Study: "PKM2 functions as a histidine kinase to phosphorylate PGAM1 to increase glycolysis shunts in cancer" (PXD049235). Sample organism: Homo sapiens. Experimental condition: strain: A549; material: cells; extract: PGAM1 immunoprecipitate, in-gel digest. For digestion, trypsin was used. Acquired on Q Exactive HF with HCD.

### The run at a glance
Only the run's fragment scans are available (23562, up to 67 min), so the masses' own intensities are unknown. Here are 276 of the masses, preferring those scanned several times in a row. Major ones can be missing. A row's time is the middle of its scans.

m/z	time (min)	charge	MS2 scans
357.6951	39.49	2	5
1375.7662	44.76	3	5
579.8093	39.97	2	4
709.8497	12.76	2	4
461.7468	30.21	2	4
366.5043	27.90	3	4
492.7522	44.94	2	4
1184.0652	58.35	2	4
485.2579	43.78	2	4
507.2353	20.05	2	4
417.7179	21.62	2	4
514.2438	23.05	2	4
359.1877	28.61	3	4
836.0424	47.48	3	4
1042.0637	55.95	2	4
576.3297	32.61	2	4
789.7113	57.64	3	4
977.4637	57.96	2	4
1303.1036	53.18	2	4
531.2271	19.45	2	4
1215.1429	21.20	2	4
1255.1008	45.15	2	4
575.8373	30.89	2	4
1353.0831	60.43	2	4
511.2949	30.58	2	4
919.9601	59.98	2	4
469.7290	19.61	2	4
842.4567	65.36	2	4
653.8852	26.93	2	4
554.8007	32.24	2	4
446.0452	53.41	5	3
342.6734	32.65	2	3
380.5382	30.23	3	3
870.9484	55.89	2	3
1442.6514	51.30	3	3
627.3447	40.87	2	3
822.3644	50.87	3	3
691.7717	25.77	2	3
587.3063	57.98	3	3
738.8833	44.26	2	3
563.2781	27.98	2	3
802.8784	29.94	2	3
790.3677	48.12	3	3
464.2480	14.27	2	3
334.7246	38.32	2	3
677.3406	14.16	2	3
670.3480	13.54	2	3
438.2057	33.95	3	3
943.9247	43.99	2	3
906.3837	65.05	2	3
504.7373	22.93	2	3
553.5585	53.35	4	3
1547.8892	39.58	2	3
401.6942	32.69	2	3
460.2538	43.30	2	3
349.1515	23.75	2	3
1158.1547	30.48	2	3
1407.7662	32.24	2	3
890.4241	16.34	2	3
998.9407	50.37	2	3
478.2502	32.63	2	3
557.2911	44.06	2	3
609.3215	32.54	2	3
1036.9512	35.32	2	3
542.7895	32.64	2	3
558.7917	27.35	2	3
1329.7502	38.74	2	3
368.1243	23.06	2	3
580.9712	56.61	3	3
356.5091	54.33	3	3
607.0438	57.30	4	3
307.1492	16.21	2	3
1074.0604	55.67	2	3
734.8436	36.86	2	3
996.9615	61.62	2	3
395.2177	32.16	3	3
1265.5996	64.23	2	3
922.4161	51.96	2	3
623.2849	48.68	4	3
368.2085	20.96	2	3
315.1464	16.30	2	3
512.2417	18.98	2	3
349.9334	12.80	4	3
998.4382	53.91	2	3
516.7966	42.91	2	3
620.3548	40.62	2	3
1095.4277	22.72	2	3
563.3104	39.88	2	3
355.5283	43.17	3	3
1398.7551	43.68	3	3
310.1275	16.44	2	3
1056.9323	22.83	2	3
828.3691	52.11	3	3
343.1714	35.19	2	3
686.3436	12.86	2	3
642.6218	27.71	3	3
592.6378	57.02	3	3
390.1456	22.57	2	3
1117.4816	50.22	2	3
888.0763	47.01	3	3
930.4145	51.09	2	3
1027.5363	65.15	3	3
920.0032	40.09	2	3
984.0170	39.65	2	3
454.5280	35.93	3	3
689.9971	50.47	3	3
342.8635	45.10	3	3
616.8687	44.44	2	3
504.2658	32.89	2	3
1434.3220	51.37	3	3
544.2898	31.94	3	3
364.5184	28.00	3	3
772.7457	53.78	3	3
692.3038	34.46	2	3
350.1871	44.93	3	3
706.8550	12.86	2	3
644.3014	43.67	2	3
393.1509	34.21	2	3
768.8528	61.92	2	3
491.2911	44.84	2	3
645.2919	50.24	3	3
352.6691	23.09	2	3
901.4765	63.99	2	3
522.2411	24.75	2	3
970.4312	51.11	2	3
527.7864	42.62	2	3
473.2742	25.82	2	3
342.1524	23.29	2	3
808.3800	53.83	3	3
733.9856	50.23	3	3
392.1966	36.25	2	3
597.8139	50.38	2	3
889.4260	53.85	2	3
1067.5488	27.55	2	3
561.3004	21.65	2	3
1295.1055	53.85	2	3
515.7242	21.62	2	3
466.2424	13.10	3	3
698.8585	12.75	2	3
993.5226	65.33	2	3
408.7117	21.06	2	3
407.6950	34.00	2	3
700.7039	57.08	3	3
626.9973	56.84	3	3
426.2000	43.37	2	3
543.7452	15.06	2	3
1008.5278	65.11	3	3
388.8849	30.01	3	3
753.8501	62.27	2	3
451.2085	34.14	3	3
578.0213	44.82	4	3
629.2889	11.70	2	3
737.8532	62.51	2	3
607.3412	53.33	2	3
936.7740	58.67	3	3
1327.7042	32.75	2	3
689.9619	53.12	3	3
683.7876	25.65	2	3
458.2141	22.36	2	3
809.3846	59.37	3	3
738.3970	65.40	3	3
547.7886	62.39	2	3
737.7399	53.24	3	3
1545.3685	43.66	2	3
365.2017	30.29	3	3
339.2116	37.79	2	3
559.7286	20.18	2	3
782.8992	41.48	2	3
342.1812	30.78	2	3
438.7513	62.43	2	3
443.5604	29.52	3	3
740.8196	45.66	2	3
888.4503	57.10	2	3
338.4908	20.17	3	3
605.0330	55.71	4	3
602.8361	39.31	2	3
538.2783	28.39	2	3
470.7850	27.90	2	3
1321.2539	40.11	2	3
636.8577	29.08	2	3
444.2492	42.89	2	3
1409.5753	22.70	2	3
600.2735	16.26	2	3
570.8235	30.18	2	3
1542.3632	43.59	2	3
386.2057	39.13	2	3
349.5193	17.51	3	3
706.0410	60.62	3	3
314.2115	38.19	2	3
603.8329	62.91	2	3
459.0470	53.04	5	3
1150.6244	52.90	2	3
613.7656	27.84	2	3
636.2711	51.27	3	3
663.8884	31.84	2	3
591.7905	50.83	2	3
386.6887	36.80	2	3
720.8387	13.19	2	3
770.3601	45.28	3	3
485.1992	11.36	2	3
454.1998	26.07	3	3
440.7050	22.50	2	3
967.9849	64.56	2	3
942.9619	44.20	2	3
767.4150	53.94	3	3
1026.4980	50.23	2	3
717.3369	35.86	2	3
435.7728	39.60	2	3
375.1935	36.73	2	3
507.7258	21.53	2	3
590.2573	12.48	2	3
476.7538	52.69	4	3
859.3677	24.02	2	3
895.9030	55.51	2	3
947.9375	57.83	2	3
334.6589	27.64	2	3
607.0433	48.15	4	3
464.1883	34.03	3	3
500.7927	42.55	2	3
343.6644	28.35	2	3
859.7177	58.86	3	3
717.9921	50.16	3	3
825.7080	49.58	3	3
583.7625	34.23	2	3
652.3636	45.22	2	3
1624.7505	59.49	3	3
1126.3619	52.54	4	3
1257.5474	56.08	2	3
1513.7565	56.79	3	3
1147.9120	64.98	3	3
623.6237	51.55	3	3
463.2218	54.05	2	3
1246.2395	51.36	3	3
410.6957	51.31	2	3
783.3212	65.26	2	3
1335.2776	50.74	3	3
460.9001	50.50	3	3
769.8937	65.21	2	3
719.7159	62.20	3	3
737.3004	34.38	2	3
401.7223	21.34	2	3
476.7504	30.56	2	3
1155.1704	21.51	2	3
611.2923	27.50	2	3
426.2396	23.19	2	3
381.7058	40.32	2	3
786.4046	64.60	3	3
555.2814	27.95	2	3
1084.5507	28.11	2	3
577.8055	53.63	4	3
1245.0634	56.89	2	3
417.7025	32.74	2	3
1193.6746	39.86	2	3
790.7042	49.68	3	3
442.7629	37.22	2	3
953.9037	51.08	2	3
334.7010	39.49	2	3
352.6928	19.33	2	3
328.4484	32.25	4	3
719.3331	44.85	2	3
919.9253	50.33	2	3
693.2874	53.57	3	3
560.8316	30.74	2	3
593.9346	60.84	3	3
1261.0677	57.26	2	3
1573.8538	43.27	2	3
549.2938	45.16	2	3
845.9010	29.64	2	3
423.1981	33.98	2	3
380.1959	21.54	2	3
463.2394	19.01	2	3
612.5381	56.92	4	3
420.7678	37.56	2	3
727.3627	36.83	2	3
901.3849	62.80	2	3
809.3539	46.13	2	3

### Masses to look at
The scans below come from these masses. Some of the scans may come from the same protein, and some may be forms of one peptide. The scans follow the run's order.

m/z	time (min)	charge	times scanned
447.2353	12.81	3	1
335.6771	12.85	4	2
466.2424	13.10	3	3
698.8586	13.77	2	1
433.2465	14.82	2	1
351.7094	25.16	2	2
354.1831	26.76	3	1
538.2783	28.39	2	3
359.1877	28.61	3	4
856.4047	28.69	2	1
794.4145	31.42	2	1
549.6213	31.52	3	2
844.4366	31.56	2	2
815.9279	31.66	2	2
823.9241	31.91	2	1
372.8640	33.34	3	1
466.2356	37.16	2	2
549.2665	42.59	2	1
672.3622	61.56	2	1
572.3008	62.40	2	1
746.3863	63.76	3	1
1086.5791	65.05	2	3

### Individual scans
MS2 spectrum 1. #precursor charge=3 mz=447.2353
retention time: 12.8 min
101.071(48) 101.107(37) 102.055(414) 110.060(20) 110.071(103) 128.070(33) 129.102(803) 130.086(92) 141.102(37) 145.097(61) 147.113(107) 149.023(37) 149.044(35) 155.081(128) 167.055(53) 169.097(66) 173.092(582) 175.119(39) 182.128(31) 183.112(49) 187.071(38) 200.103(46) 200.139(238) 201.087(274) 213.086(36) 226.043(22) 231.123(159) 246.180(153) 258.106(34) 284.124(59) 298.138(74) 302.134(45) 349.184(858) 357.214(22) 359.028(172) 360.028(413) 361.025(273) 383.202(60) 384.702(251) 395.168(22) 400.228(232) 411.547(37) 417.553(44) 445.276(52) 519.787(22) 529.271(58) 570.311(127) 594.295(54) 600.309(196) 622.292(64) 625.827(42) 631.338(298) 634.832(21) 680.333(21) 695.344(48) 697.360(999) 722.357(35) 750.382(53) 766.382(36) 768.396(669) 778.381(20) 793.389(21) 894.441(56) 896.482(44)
Best hit: AETAAKHGEAQVK
Match confidence: secure
Source protein: Phosphoglycerate mutase 1 (PGAM1, P18669) (or a close relative)
Identified fragments: 129.102: y1-H2O; 768.396: y7; 173.092: a2; 102.055: Imm-E; 631.338: y6; 201.087: b2; 384.702: y7++; 246.180: y2; 570.311: y11++; 147.113: y1; 110.071: Imm-H; 130.086: y1-NH3; 284.124: b3-H2O; 750.382: y7-H2O; 445.276: y4; 101.071: Imm-Q; 302.134: b3; 625.827: y12-H2O++; 101.107: Imm-K; 766.382: b8; 258.106: int GEA; 395.168: int HGEA; 357.214: y3-NH3; 519.787: y10++; 634.832: y12++

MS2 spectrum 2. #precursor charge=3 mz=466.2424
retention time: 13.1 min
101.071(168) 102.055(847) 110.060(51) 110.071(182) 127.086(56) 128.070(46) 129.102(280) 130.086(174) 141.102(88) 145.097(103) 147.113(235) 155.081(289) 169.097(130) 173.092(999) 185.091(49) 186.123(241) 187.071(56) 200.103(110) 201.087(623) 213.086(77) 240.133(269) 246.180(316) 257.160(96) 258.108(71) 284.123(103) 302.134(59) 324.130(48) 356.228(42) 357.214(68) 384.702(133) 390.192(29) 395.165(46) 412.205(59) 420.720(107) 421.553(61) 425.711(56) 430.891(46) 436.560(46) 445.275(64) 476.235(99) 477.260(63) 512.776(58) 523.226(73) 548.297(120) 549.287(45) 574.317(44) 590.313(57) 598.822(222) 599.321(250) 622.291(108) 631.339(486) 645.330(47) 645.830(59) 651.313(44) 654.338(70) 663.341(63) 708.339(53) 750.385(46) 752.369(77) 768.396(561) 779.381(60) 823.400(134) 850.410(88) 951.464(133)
Relative to scan 1, this peptide measures about 57.02 Da heavier. The peaks in common include scan 1's b2, b3, y1, y2, y4, y6, y7 and y7++. Moved by the same mass, divided by the ion's charge: scan 1's b8 to 823.400, y10++ to 548.297, y11++ to 598.822, y12++ to 663.341.
Best hit: AETAAK(cam)HGEAQVK
Match confidence: probable
Source protein: Phosphoglycerate mutase 1 (PGAM1, P18669) (or a close relative)
Identified fragments: 173.092: a2; 102.055: Imm-E; 201.087: b2; 768.396: y7; 631.339: y6; 246.180: y2; 129.102: y1-H2O; 599.321: y11++ isotope; 147.113: y1; 598.822: y11++; 110.071: Imm-H; 130.086: y1-NH3; 101.071: Imm-Q; 823.400: b8; 384.702: y7++; 548.297: y10++; 200.103: int AQ; 284.123: b3-H2O; 257.160: int AK(cam); 258.108: int GEA; 654.338: y12-H2O++; 357.214: y3-NH3; 445.275: y4; 663.341: y12++; 477.260: y8++; 412.205: b8++; 302.134: b3; 512.776: y9++; 590.313: y11-NH3++; 187.071: int GE; 324.130: int HGE; 395.165: int HGEA; 750.385: y7-H2O; 574.317: y5; 356.228: y3-H2O

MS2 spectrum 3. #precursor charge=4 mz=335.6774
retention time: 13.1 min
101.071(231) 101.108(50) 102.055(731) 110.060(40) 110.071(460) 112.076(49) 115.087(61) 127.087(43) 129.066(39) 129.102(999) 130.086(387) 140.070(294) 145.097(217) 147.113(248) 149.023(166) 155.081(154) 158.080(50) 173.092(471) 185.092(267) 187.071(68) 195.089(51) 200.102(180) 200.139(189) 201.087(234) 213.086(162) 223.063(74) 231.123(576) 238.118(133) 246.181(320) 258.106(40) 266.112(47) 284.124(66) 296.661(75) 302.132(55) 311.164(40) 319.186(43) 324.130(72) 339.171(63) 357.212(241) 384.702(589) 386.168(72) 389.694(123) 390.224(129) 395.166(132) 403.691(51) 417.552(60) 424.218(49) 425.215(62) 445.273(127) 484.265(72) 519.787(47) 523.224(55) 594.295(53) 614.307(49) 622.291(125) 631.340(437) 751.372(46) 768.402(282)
The same neutral mass as scan 1, in a different charge state and at about the same time. The peaks in common include that scan's b3, y1, y2, y4, y6, y7, y7++ and y10++.
Best hit: AETAAKHGEAQVK
Match confidence: secure
Source protein: Phosphoglycerate mutase 1 (PGAM1, P18669) (or a close relative)
Identified fragments: 129.102: y1-H2O; 102.055: Imm-E; 384.702: y7++; 173.092: a2; 110.071: Imm-H; 631.340: y6; 130.086: y1-NH3; 246.181: y2; 768.402: y7; 147.113: y1; 357.212: y3-NH3; 201.087: b2; 101.071: Imm-Q; 200.139: int AK; 200.102: int AQ; 395.166: int HGEA; 445.273: y4; 386.168: int GEAQ; 484.265: y9++; 324.130: int HGE; 187.071: int GE; 284.124: b3-H2O; 302.132: b3; 195.089: int HG; 101.108: Imm-K; 614.307: y6-NH3; 519.787: y10++; 751.372: y7-NH3; 258.106: int GEA

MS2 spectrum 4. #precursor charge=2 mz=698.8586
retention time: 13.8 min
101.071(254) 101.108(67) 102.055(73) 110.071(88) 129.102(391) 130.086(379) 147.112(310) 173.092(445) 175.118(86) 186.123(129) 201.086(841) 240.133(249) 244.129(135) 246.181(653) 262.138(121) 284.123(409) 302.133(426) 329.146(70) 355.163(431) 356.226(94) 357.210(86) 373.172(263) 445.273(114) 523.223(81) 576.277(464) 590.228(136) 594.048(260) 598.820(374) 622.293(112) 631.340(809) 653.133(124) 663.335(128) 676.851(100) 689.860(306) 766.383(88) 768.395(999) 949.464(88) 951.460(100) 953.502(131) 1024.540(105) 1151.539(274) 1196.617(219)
Same neutral mass as scan 2, in a different charge state. The peaks in common include scan 2's b3, y1, y2, y4, y6, y7, y11++ and y12++.
Best hit: AETAAK(cam)HGEAQVK
Match confidence: favoured
Source protein: Phosphoglycerate mutase 1 (PGAM1, P18669) (or a close relative), if the peptide is right
Identified fragments: 768.395: y7; 201.086: b2; 631.340: y6; 246.181: y2; 576.277: b11++; 173.092: a2; 355.163: b4-H2O; 302.133: b3; 284.123: b3-H2O; 129.102: y1-H2O; 130.086: y1-NH3; 598.820: y11++; 147.112: y1; 689.860: prec-H2O++; 1151.539: b11; 373.172: b4; 101.071: Imm-Q; 1196.617: y11; 244.129: int TAA; 953.502: y8; 663.335: y12++; 445.273: y4; 1024.540: y9; 356.226: y3-H2O; 766.383: b7; 110.071: Imm-H; 357.210: y3-NH3; 102.055: Imm-E; 329.146: int EAQ; 101.108: Imm-K

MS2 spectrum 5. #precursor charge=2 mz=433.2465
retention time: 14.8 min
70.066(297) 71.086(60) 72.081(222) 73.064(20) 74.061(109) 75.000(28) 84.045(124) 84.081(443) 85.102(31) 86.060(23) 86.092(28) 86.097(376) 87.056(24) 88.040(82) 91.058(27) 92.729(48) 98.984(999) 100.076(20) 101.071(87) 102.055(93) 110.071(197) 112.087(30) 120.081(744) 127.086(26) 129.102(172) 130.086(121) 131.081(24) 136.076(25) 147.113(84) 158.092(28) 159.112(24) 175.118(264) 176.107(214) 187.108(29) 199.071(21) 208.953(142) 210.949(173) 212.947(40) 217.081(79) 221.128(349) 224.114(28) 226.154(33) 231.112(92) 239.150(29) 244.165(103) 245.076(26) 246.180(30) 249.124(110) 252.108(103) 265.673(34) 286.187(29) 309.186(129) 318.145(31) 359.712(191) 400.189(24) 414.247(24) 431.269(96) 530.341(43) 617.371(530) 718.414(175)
Best hit: FTSVQKR
Match confidence: secure
Source protein: Phosphoglycerate mutase 1 (PGAM1, P18669)
Identified fragments: 120.081: Imm-F; 617.371: y5; 84.081: Imm-K-NH3; 221.128: a2; 175.118: y1; 72.081: Imm-V; 359.712: y6++; 718.414: y6; 309.186: y5++; 84.045: Imm-Q-NH3; 249.124: b2; 74.061: Imm-T; 431.269: y3; 231.112: b2-H2O; 101.071: Imm-Q; 530.341: y4; 265.673: y4++; 318.145: b3-H2O; 112.087: Imm-R-NH3; 286.187: y2-NH3; 158.092: y1-NH3; 414.247: y3-NH3

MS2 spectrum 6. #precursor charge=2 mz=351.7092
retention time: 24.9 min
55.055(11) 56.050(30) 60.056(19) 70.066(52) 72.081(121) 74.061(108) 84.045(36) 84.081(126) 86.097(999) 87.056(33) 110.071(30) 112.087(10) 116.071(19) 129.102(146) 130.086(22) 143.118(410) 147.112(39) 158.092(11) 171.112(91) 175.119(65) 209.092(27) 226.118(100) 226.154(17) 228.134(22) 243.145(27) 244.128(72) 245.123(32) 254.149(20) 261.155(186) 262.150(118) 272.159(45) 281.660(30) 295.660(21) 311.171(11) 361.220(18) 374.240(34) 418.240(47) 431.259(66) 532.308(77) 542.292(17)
Best hit: GLTGLNK
Match confidence: secure
Source protein: Phosphoglycerate mutase 1 (PGAM1, P18669) (or a close relative)
Identified fragments: 86.097: Imm-L/I; 143.118: a2; 261.155: y2; 129.102: y1-H2O; 84.081: Imm-K-NH3; 74.061: Imm-T; 171.112: b2; 532.308: y5; 244.128: y2-NH3; 431.259: y4; 272.159: b3; 147.112: y1; 374.240: y3; 87.056: Imm-N; 243.145: y2-H2O; 228.134: int LN; 130.086: y1-NH3; 254.149: b3-H2O; 311.171: b4-H2O

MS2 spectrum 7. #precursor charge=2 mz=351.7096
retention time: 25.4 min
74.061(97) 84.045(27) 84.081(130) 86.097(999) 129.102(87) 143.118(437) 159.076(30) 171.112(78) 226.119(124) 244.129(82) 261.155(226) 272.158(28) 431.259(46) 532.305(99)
Same precursor as scan 6. The peaks in common include that scan's b2, b3, y2, y4 and y5.
Best hit: GLTGLNK
Match confidence: probable
Source protein: Phosphoglycerate mutase 1 (PGAM1, P18669) (or a close relative)
Identified fragments: 86.097: Imm-L/I; 143.118: a2; 261.155: y2; 84.081: Imm-K-NH3; 532.305: y5; 74.061: Imm-T; 129.102: y1-H2O; 244.129: y2-NH3; 171.112: b2; 431.259: y4; 159.076: int TG; 272.158: b3

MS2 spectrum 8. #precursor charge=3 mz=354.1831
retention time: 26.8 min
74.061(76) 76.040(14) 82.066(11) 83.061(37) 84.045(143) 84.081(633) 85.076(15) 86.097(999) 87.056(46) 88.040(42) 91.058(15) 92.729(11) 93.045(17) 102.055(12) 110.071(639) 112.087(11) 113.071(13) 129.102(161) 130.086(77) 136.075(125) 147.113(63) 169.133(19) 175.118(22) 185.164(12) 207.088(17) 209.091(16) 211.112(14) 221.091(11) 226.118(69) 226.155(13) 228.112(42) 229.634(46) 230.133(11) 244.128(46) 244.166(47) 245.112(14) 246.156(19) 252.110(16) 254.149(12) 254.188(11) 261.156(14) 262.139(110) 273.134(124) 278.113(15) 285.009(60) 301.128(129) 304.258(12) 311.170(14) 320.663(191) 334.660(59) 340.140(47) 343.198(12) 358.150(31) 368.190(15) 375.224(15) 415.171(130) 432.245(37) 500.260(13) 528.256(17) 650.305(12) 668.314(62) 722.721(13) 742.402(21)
Best hit: HYGGLTGLN(deam)K
Match confidence: secure
Source protein: Phosphoglycerate mutase 1 (PGAM1, P18669) (or a close relative)
Identified fragments: 86.097: Imm-L/I; 110.071: Imm-H; 84.081: Imm-K-NH3; 129.102: y1-H2O; 415.171: b4; 301.128: b2; 136.075: Imm-Y; 273.134: a2; 262.139: y2; 130.086: y1-NH3; 74.061: y1++; 147.113: y1; 668.314: b7-H2O; 334.660: b7-H2O++; 340.140: b3-H2O; 244.128: y2-H2O; 432.245: y4; 358.150: b3; 742.402: y8-H2O; 528.256: b5; 375.224: y3; 278.113: int YGG; 245.112: y2-NH3; 500.260: a5; 343.198: y7-H2O++; 221.091: int YG

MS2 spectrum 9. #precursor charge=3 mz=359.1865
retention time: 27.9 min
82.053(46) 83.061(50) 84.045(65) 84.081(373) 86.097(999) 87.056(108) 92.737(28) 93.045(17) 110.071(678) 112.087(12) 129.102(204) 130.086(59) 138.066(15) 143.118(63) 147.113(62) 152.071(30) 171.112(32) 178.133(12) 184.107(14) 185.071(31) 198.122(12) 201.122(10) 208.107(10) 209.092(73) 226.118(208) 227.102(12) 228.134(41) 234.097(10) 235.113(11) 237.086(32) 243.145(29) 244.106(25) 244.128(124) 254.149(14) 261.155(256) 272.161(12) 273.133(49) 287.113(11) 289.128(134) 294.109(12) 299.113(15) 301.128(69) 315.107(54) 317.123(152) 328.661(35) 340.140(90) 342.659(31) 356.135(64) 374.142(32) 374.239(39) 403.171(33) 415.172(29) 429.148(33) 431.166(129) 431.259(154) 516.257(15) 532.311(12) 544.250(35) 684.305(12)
Relative to scan 7, this peptide measures about 373.13 Da heavier. Recurring here: that scan's y2, y4 and y5. Shifted by that mass: scan 7's b2 to 544.250 (b5 here).
Best hit: H(ox)YGGLTGLNK
Match confidence: favoured
Source protein: Phosphoglycerate mutase 1 (PGAM1, P18669) (or a close relative), if the peptide is right
Identified fragments: 86.097: Imm-L/I; 110.071: Imm-H; 84.081: Imm-K-NH3; 261.155: y2; 129.102: y1-H2O; 431.259: y4; 317.123: b2; 289.128: a2; 431.166: b4; 244.128: y2-NH3; 87.056: Imm-N; 356.135: b3-H2O; 143.118: int GL-CO; 147.113: y1; 130.086: y1-NH3; 228.134: int LN; 374.239: y3; 544.250: b5; 403.171: a4; 374.142: b3; 171.112: int GL; 342.659: b7-H2O++; 243.145: y2-H2O; 299.113: b2-H2O; 516.257: a5; 254.149: int GLT-H2O; 272.161: int GLT; 532.311: y5; 684.305: b7-H2O

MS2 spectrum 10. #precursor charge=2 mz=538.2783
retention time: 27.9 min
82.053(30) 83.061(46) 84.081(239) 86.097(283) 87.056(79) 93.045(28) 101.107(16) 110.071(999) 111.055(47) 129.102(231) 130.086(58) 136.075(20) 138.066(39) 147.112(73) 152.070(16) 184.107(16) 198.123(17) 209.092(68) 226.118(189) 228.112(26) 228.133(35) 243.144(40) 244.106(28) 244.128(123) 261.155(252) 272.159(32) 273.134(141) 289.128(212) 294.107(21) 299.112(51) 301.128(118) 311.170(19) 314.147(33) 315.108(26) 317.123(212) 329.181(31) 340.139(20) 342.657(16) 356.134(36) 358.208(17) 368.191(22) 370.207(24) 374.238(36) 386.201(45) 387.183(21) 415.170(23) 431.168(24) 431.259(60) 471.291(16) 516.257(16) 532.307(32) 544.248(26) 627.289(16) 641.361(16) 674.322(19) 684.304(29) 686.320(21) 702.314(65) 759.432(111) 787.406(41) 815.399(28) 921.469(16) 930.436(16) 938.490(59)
Best hit: no reliable match

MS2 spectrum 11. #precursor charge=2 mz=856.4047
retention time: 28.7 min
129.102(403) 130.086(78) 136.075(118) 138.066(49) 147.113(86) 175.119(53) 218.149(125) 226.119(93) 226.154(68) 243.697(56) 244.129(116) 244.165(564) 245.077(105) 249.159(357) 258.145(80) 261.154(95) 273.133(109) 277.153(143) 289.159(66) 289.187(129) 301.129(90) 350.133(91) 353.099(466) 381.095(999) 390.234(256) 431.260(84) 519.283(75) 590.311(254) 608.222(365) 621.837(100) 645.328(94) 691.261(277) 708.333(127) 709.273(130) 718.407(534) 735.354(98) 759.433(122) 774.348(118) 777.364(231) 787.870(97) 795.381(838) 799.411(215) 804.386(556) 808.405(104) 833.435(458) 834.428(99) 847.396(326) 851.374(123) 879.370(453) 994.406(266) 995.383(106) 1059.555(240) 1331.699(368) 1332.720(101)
Best hit: HY(ph)GGLTGLN(deam)KAETAAK
Match confidence: probable
Source protein: Phosphoglycerate mutase 1 (PGAM1, P18669) (or a close relative)
Identified fragments: 381.095: b2; 718.407: y7; 353.099: a2; 833.435: y8; 879.370: b8; 129.102: y1-H2O; 1331.699: y14; 608.222: b5; 847.396: prec-H2O++; 691.261: b6-H2O; 994.406: b9; 390.234: y4; 590.311: y6; 709.273: b6; 289.187: y3; 218.149: y2; 851.374: a8; 136.075: Imm-Y; 774.348: b15-H2O++; 244.129: int N(deam)K; 787.870: y15++; 147.113: y1; 130.086: y1-NH3; 519.283: y5

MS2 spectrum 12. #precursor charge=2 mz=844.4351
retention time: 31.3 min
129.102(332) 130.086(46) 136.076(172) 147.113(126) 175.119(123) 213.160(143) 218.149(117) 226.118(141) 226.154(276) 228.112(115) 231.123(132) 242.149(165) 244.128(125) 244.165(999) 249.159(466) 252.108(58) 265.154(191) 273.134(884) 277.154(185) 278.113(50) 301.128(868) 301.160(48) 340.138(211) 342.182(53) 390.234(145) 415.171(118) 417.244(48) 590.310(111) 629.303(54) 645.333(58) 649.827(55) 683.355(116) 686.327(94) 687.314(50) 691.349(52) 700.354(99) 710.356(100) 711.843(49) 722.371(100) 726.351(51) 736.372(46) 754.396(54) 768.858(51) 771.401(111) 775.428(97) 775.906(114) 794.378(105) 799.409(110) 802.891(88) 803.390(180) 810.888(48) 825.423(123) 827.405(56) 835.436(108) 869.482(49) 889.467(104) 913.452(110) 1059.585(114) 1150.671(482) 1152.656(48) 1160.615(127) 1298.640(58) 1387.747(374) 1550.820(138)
Compared with scan 11, this peptide measures about 23.94 Da lighter. The peaks in common include that scan's y1, y2, y4 and y6. Shifted by that mass, divided by the ion's charge: scan 11's y15++ to 775.906.
Best hit: HYGGLTGLNK(cam)AETAAK
Match confidence: favoured
Source protein: Phosphoglycerate mutase 1 (PGAM1, P18669) (or a close relative), if the peptide is right
Identified fragments: 273.134: a2; 301.128: b2; 1387.747: y14; 129.102: y1-H2O; 340.138: b3-H2O; 136.076: Imm-Y; 390.234: y4; 226.118: int TAA-H2O; 1550.820: y15; 1160.615: y11; 147.113: y1; 244.128: int TAA; 415.171: b4; 218.149: y2; 775.906: y15++; 1059.585: y10; 771.401: b15++; 590.310: y6; 913.452: b9; 799.409: b8; 835.436: prec-H2O++; 889.467: y8; 700.354: b13++; 775.428: y7; 686.327: b7; 1298.640: b12; 649.827: b12++; 629.303: b6; 691.349: b13-H2O++; 278.113: int YGG; 130.086: y1-NH3

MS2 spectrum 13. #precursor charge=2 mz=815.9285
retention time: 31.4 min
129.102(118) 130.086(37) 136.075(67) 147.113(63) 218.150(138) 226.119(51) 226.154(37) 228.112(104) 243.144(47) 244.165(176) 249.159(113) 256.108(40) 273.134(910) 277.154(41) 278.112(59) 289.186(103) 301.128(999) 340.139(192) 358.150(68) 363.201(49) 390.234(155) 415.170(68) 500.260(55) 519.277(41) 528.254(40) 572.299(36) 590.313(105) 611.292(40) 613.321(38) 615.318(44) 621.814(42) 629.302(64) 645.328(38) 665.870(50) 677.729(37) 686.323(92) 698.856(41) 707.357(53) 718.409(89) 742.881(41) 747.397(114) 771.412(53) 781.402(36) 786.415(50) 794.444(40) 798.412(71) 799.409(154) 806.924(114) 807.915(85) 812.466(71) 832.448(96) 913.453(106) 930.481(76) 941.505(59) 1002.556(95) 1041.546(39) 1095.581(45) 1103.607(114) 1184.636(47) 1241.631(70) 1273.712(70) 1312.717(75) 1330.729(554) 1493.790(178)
Against scan 11, the neutral mass is about 80.95 Da lighter. The peaks in common include scan 11's y1, y2, y3, y4, y5, y6 and y7. Shifted by that mass, divided by the ion's charge: scan 11's b9 to 913.453, y15++ to 747.397.
Best hit: HYGGLTGLNKAETAAK
Match confidence: secure
Source protein: Phosphoglycerate mutase 1 (PGAM1, P18669) (or a close relative)
Identified fragments: 301.128: b2; 273.134: a2; 1330.729: y14; 340.139: b3-H2O; 1493.790: y15; 390.234: y4; 799.409: b8; 218.150: y2; 129.102: y1-H2O; 747.397: y15++; 806.924: prec-H2O++; 1103.607: y11; 913.453: b9; 590.313: y6; 289.186: y3; 832.448: y8; 1002.556: y10; 686.323: b7; 718.409: y7; 1312.717: y14-H2O; 1241.631: b12; 1273.712: y13; 415.170: b4; 358.150: b3; 136.075: Imm-Y; 629.302: b6; 147.113: y1; 278.112: int YGG; 500.260: a5; 707.357: b14++; 771.412: a8; 665.870: y14++; 243.144: int NK; 742.881: b15++; 519.277: y5; 611.292: b6-H2O; 528.254: b5; 1041.546: b10; 130.086: y1-NH3; 781.402: b8-H2O; 572.299: y6-H2O

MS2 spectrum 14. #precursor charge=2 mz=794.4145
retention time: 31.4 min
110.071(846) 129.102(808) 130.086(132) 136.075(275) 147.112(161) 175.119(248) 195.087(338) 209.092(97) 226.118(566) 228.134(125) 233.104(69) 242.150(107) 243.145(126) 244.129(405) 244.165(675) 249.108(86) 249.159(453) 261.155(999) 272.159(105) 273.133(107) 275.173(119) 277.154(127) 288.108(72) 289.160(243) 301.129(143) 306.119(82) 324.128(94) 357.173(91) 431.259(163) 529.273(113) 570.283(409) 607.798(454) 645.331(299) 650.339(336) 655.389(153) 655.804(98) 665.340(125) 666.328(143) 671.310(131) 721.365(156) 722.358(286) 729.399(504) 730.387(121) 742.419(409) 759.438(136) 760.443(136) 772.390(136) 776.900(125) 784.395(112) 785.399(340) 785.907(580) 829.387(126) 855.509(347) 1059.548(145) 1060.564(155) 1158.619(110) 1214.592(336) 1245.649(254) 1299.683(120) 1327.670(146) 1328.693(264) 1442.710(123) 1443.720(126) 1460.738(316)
Best hit: LNERH(ox)YGGLTGLNK
Match confidence: outside chance
Source protein: Phosphoglycerate mutase 1 (PGAM1, P18669) (or a close relative), if the peptide is right
Identified fragments: 261.155: y2; 110.071: Imm-H; 129.102: y1-H2O; 785.907: prec-NH3++; 607.798: b11++; 570.283: b10-H2O++; 742.419: y8-NH3; 244.129: y2-NH3; 785.399: prec-H2O++; 1214.592: b11; 136.075: Imm-Y; 431.259: y4; 147.112: y1; 721.365: b13++; 1327.670: b12; 666.328: b5; 759.438: y8; 130.086: y1-NH3; 243.145: y2-H2O; 829.387: b6; 228.134: b2; 1299.683: a12; 529.273: y10-H2O++; 272.159: int GLT; 357.173: b3

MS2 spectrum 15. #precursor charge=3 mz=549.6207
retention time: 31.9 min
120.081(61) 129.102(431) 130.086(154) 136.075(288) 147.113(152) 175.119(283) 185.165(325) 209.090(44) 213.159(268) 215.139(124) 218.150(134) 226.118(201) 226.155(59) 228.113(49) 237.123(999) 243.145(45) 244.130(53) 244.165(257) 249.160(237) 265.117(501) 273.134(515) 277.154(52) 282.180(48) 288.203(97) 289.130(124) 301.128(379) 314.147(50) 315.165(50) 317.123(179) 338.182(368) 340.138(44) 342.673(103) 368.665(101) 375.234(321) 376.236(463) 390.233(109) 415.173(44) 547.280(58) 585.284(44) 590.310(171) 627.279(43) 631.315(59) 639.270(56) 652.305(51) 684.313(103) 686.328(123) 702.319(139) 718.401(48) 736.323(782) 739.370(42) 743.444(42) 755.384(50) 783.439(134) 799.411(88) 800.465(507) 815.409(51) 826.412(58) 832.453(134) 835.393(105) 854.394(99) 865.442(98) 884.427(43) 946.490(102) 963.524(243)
Best hit: no reliable match

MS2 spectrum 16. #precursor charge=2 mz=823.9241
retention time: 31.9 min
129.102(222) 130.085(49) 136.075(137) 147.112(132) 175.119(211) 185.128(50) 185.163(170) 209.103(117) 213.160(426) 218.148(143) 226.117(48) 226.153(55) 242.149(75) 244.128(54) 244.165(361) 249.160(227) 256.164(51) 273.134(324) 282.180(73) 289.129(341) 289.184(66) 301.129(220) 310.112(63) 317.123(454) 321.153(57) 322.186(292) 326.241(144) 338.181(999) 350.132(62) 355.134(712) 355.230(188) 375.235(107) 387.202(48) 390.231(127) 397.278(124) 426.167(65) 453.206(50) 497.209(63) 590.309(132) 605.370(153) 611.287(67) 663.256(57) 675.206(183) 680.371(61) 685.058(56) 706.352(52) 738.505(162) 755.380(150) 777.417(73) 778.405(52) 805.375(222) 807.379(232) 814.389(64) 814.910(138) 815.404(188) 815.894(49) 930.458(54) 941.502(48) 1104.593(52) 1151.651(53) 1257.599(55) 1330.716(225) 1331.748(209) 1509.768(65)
Best hit: unidentified

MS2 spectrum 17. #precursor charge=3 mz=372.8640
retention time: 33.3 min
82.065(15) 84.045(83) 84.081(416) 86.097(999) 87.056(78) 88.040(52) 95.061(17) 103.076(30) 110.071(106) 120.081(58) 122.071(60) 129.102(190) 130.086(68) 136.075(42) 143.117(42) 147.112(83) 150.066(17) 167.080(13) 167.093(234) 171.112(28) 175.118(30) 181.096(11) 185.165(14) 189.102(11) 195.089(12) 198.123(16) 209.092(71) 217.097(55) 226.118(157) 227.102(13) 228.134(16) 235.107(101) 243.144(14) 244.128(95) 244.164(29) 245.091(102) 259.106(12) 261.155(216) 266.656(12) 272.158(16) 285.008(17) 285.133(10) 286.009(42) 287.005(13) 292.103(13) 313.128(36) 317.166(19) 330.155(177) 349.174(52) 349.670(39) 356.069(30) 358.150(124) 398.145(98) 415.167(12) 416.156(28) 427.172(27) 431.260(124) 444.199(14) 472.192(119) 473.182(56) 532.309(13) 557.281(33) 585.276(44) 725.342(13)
Against scan 7, this peptide measures about 414.17 Da heavier. Recurring here: that scan's y2, y4 and y5. Moved by the same mass: that scan's b2 to 585.276 (b5 here).
Best hit: H(cam)YGGLTGLNK
Match confidence: favoured
Alternatives: (cam)-HYGGLTGLNK, outside chance
Too few site-determining ions to place the modification firmly.
Source protein: Phosphoglycerate mutase 1 (PGAM1, P18669) (or a close relative)
Identified fragments (top candidate): 86.097: Imm-L/I; 84.081: Imm-K-NH3; 167.093: a1; 261.155: y2; 129.102: y1-H2O; 330.155: a2; 431.260: y4; 358.150: b2; 472.192: b4; 110.071: Imm-H; 244.128: y2-NH3; 147.112: y1; 87.056: Imm-N; 130.086: y1-NH3; 585.276: b5; 136.075: Imm-Y; 143.117: int GL-CO; 557.281: a5; 171.112: int GL; 272.158: int GLT; 228.134: int LN; 243.144: y2-H2O; 444.199: a4; 532.309: y5; 415.167: b3; 266.656: y5++

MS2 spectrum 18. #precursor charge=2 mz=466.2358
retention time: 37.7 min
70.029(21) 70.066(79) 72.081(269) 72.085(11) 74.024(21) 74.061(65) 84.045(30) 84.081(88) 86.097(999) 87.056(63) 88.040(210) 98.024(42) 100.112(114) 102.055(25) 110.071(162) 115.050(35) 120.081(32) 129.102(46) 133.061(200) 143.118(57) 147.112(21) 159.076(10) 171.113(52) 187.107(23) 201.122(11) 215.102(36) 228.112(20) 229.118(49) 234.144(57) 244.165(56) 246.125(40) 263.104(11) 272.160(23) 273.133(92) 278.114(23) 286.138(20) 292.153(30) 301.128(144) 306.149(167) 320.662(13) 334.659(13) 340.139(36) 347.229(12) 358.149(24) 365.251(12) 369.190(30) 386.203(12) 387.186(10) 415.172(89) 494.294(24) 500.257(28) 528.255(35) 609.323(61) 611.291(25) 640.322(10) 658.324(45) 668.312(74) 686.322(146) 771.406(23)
Compared with scan 13, the neutral mass is about 699.39 Da lighter. Shared peaks include scan 13's b2, b3, b4, b5 and b7. Moved by the same mass: scan 13's y8 to 133.061 (y1 here).
Best hit: HYGGLTGLN
Match confidence: secure
Source protein: Phosphoglycerate mutase 1 (PGAM1, P18669) (or a close relative)
Identified fragments: 86.097: Imm-L/I; 133.061: y1; 306.149: b6-H2O++; 110.071: Imm-H; 686.322: b7; 301.128: b2; 273.133: a2; 415.172: b4; 668.312: b7-H2O; 74.061: Imm-T; 87.056: Imm-N; 143.118: int GL-CO; 171.113: int GL; 229.118: y2-NH3; 658.324: a7; 340.139: b3-H2O; 528.255: b5; 115.050: y1-H2O; 500.257: a5; 611.291: b6-H2O; 358.149: b3; 278.114: int YGG; 272.160: int GLT; 286.138: y3-NH3; 334.659: b7-H2O++; 386.203: y4-H2O; 159.076: int TG; 387.186: y4-NH3

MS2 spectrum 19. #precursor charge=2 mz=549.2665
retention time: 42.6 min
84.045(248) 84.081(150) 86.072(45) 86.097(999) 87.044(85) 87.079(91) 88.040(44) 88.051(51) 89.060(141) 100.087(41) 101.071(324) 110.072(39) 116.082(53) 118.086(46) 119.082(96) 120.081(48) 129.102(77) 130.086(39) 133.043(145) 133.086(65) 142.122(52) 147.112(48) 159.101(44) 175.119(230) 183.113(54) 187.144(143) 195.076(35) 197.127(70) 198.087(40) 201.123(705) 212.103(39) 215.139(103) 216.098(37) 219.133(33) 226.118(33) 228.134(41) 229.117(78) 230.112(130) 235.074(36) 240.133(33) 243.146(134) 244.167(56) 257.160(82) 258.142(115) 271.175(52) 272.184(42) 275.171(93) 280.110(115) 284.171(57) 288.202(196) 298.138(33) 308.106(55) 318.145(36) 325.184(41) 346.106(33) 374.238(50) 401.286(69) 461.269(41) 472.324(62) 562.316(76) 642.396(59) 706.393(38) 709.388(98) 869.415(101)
Best hit: DIC(cam)FTSVQK
Match confidence: secure
Source protein: Phosphoglycerate mutase 1 (PGAM1, P18669)
Identified fragments: 86.097: Imm-L/I; 201.123: a2; 101.071: Imm-Q; 84.045: Imm-Q-NH3; 84.081: Imm-K-NH3; 133.043: Imm-C(cam); 258.142: y2-NH3; 869.415: y7; 709.388: y6; 275.171: y2; 257.160: y2-H2O; 229.117: b2; 129.102: y1-H2O; 562.316: y5; 374.238: y3; 147.112: y1; 120.081: Imm-F; 88.040: a1; 461.269: y4; 130.086: y1-NH3

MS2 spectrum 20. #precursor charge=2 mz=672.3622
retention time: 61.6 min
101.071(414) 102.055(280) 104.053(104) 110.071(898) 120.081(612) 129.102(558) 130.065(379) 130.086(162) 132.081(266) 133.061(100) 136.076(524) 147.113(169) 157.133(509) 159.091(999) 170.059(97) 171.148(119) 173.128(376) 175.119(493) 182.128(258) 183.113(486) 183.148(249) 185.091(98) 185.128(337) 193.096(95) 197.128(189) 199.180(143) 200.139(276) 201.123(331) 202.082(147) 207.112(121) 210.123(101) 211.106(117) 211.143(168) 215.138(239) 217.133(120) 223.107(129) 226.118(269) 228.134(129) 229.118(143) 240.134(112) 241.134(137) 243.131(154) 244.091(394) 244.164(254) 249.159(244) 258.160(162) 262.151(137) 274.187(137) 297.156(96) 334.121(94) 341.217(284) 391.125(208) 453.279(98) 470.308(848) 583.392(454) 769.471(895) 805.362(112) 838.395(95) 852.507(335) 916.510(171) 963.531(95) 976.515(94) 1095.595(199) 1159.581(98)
Best hit: AIDQM(ox)WLPVVR
Match confidence: secure
Source protein: Phosphoglycerate mutase 1 (PGAM1, P18669) (or a close relative)
Identified fragments: 159.091: Imm-W; 769.471: y6; 470.308: y4; 157.133: a2; 175.119: y1; 583.392: y5; 101.071: Imm-Q; 185.128: b2; 852.507: y7-CH4SO; 391.125: int DQM(ox); 1095.595: y9-CH4SO; 916.510: y7; 274.187: y2; 104.053: Imm-M; 453.279: y4-NH3; 1159.581: y9

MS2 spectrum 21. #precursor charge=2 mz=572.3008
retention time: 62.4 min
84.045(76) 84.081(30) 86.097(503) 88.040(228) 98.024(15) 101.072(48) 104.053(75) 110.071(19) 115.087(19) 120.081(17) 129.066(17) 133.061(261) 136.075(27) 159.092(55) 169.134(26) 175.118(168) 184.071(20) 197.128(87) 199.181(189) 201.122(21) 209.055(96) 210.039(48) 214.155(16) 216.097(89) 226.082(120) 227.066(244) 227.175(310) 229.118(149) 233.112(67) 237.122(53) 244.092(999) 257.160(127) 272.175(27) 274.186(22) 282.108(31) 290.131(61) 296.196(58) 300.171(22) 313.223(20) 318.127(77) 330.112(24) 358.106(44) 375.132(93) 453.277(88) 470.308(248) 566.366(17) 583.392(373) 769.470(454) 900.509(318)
Against scan 20, the neutral mass is about 200.12 Da lighter. Shared peaks include scan 20's y1, y2, y4, y5 and y6.
Best hit: DQMWLPVVR
Match confidence: secure
Source protein: Phosphoglycerate mutase 1 (PGAM1, P18669) (or a close relative)
Identified fragments: 244.092: b2; 86.097: Imm-L/I; 769.470: y6; 583.392: y5; 900.509: y7; 470.308: y4; 227.066: b2-NH3; 88.040: a1; 175.118: y1; 257.160: y2-NH3; 226.082: b2-H2O; 375.132: b3; 216.097: a2; 453.277: y4-NH3; 197.128: int PV; 318.127: int MW; 84.045: Imm-Q-NH3; 104.053: Imm-M; 290.131: int MW-CO; 296.196: int PVV; 159.092: Imm-W; 101.072: Imm-Q; 358.106: b3-NH3; 272.175: int WL-CO; 169.134: int PV-CO; 274.186: y2; 300.171: int WL; 566.366: y5-NH3

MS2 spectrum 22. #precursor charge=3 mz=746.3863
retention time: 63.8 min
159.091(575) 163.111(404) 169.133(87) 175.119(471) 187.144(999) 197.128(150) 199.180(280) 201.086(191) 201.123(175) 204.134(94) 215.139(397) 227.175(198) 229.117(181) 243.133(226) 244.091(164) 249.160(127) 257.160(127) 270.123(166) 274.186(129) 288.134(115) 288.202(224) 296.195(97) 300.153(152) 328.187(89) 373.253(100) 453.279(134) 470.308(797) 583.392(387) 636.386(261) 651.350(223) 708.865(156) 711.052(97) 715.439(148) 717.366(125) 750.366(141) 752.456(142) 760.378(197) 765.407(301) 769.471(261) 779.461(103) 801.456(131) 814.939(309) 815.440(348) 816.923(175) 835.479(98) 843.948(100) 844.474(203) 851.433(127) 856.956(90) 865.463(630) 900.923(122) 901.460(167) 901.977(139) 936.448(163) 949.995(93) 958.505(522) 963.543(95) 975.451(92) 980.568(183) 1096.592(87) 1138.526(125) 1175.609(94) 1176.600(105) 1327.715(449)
Best hit: TLWT(ph)VLDAIDQMWLPVVR at M+1
Match confidence: probable
Source protein: Phosphoglycerate mutase 1 (PGAM1, P18669) (or a close relative)
Identified fragments: 187.144: a2; 470.308: y4; 159.091: Imm-W; 175.119: y1; 1327.715: y11; 215.139: b2; 583.392: y5; 769.471: y6; 300.153: int LDA; 197.128: b2-H2O; 453.279: y4-NH3; 274.186: y2; 257.160: y2-NH3; 373.253: y3; 296.195: int PVV; 328.187: int VLD

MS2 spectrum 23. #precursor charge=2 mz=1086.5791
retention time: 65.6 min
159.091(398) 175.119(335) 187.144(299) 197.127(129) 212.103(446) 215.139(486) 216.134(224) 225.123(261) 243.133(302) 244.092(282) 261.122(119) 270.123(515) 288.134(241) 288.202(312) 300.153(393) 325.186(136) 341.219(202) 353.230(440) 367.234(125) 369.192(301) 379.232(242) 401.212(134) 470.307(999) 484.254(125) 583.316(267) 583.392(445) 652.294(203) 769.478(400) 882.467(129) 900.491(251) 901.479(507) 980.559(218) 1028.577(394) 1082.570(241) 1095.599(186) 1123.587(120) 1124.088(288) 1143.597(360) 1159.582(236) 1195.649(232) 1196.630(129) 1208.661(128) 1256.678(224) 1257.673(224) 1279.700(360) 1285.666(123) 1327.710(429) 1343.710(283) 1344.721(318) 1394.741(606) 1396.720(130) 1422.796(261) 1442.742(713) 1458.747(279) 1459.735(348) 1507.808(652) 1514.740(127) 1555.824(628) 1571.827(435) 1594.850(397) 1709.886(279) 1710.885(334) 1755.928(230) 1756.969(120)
Compared with scan 20, the neutral mass is about 828.43 Da heavier. The peaks in common include that scan's y1, y4, y5, y6 and y9.
Best hit: TLWTVLDAIDQM(ox)WLPVVR
Match confidence: probable
Alternatives: TLW(ox)TVLDAIDQMWLPVVR, outside chance
Too few site-determining ions to place the modification firmly.
Source protein: Phosphoglycerate mutase 1 (PGAM1, P18669) (or a close relative)
Identified fragments (top candidate): 470.307: y4; 1394.741: y12-CH4SO; 215.139: b2; 583.392: y5; 1571.827: y13; 769.478: y6; 159.091: Imm-W; 300.153: int LDA; 175.119: y1; 1344.721: y11 isotope; 187.144: a2; 1343.710: y11; 1458.747: y12; 583.316: b5-H2O; 900.491: b8; 1159.582: y9; 1095.599: y9-CH4SO; 401.212: b3; 197.127: b2-H2O; 882.467: b8-H2O; 484.254: b4-H2O

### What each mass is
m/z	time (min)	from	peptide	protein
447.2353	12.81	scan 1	AETAAKHGEAQVK	PGAM1 (or a close relative)
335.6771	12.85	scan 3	AETAAKHGEAQVK	PGAM1 (or a close relative)
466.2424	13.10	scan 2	AETAAK(cam)HGEAQVK	PGAM1 (or a close relative)
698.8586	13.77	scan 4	AETAAK(cam)HGEAQVK (uncertain)	PGAM1 (or a close relative), if the peptide is right
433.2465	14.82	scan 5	FTSVQKR	PGAM1
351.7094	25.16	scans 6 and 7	GLTGLNK	PGAM1 (or a close relative)
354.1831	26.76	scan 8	HYGGLTGLN(deam)K	PGAM1 (or a close relative)
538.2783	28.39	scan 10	unknown	-
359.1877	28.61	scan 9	H(ox)YGGLTGLNK (uncertain)	PGAM1 (or a close relative), if the peptide is right
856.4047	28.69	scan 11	HY(ph)GGLTGLN(deam)KAETAAK	PGAM1 (or a close relative)
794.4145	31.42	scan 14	LNERH(ox)YGGLTGLNK (only a guess)	PGAM1 (or a close relative), if the peptide is right
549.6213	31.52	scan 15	unknown	-
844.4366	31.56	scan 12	HYGGLTGLNK(cam)AETAAK (uncertain)	PGAM1 (or a close relative), if the peptide is right
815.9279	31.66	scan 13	HYGGLTGLNKAETAAK	PGAM1 (or a close relative)
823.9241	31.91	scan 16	unknown	-
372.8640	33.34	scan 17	H(cam)YGGLTGLNK (site uncertain)	PGAM1 (or a close relative)
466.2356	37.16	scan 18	HYGGLTGLN	PGAM1 (or a close relative)
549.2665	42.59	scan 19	DIC(cam)FTSVQK	PGAM1
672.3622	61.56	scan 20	AIDQM(ox)WLPVVR	PGAM1 (or a close relative)
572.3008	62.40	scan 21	DQMWLPVVR	PGAM1 (or a close relative)
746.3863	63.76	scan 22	TLWT(ph)VLDAIDQMWLPVVR at M+1	PGAM1 (or a close relative)
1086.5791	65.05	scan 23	TLWTVLDAIDQM(ox)WLPVVR (site uncertain)	PGAM1 (or a close relative)

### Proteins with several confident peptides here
- Scans 1, 2, 3, 5, 6, 7, 8, 11, 13, 17, 18, 19, 20, 21, 22 and 23: 10 peptides of Phosphoglycerate mutase 1 (PGAM1, P18669). These scans cover residues 53-62, 66-83 and 91-113 of its 254 residues. 8 of the peptides could also come from a close relative. Scans 4, 9, 12 and 14 may belong here too.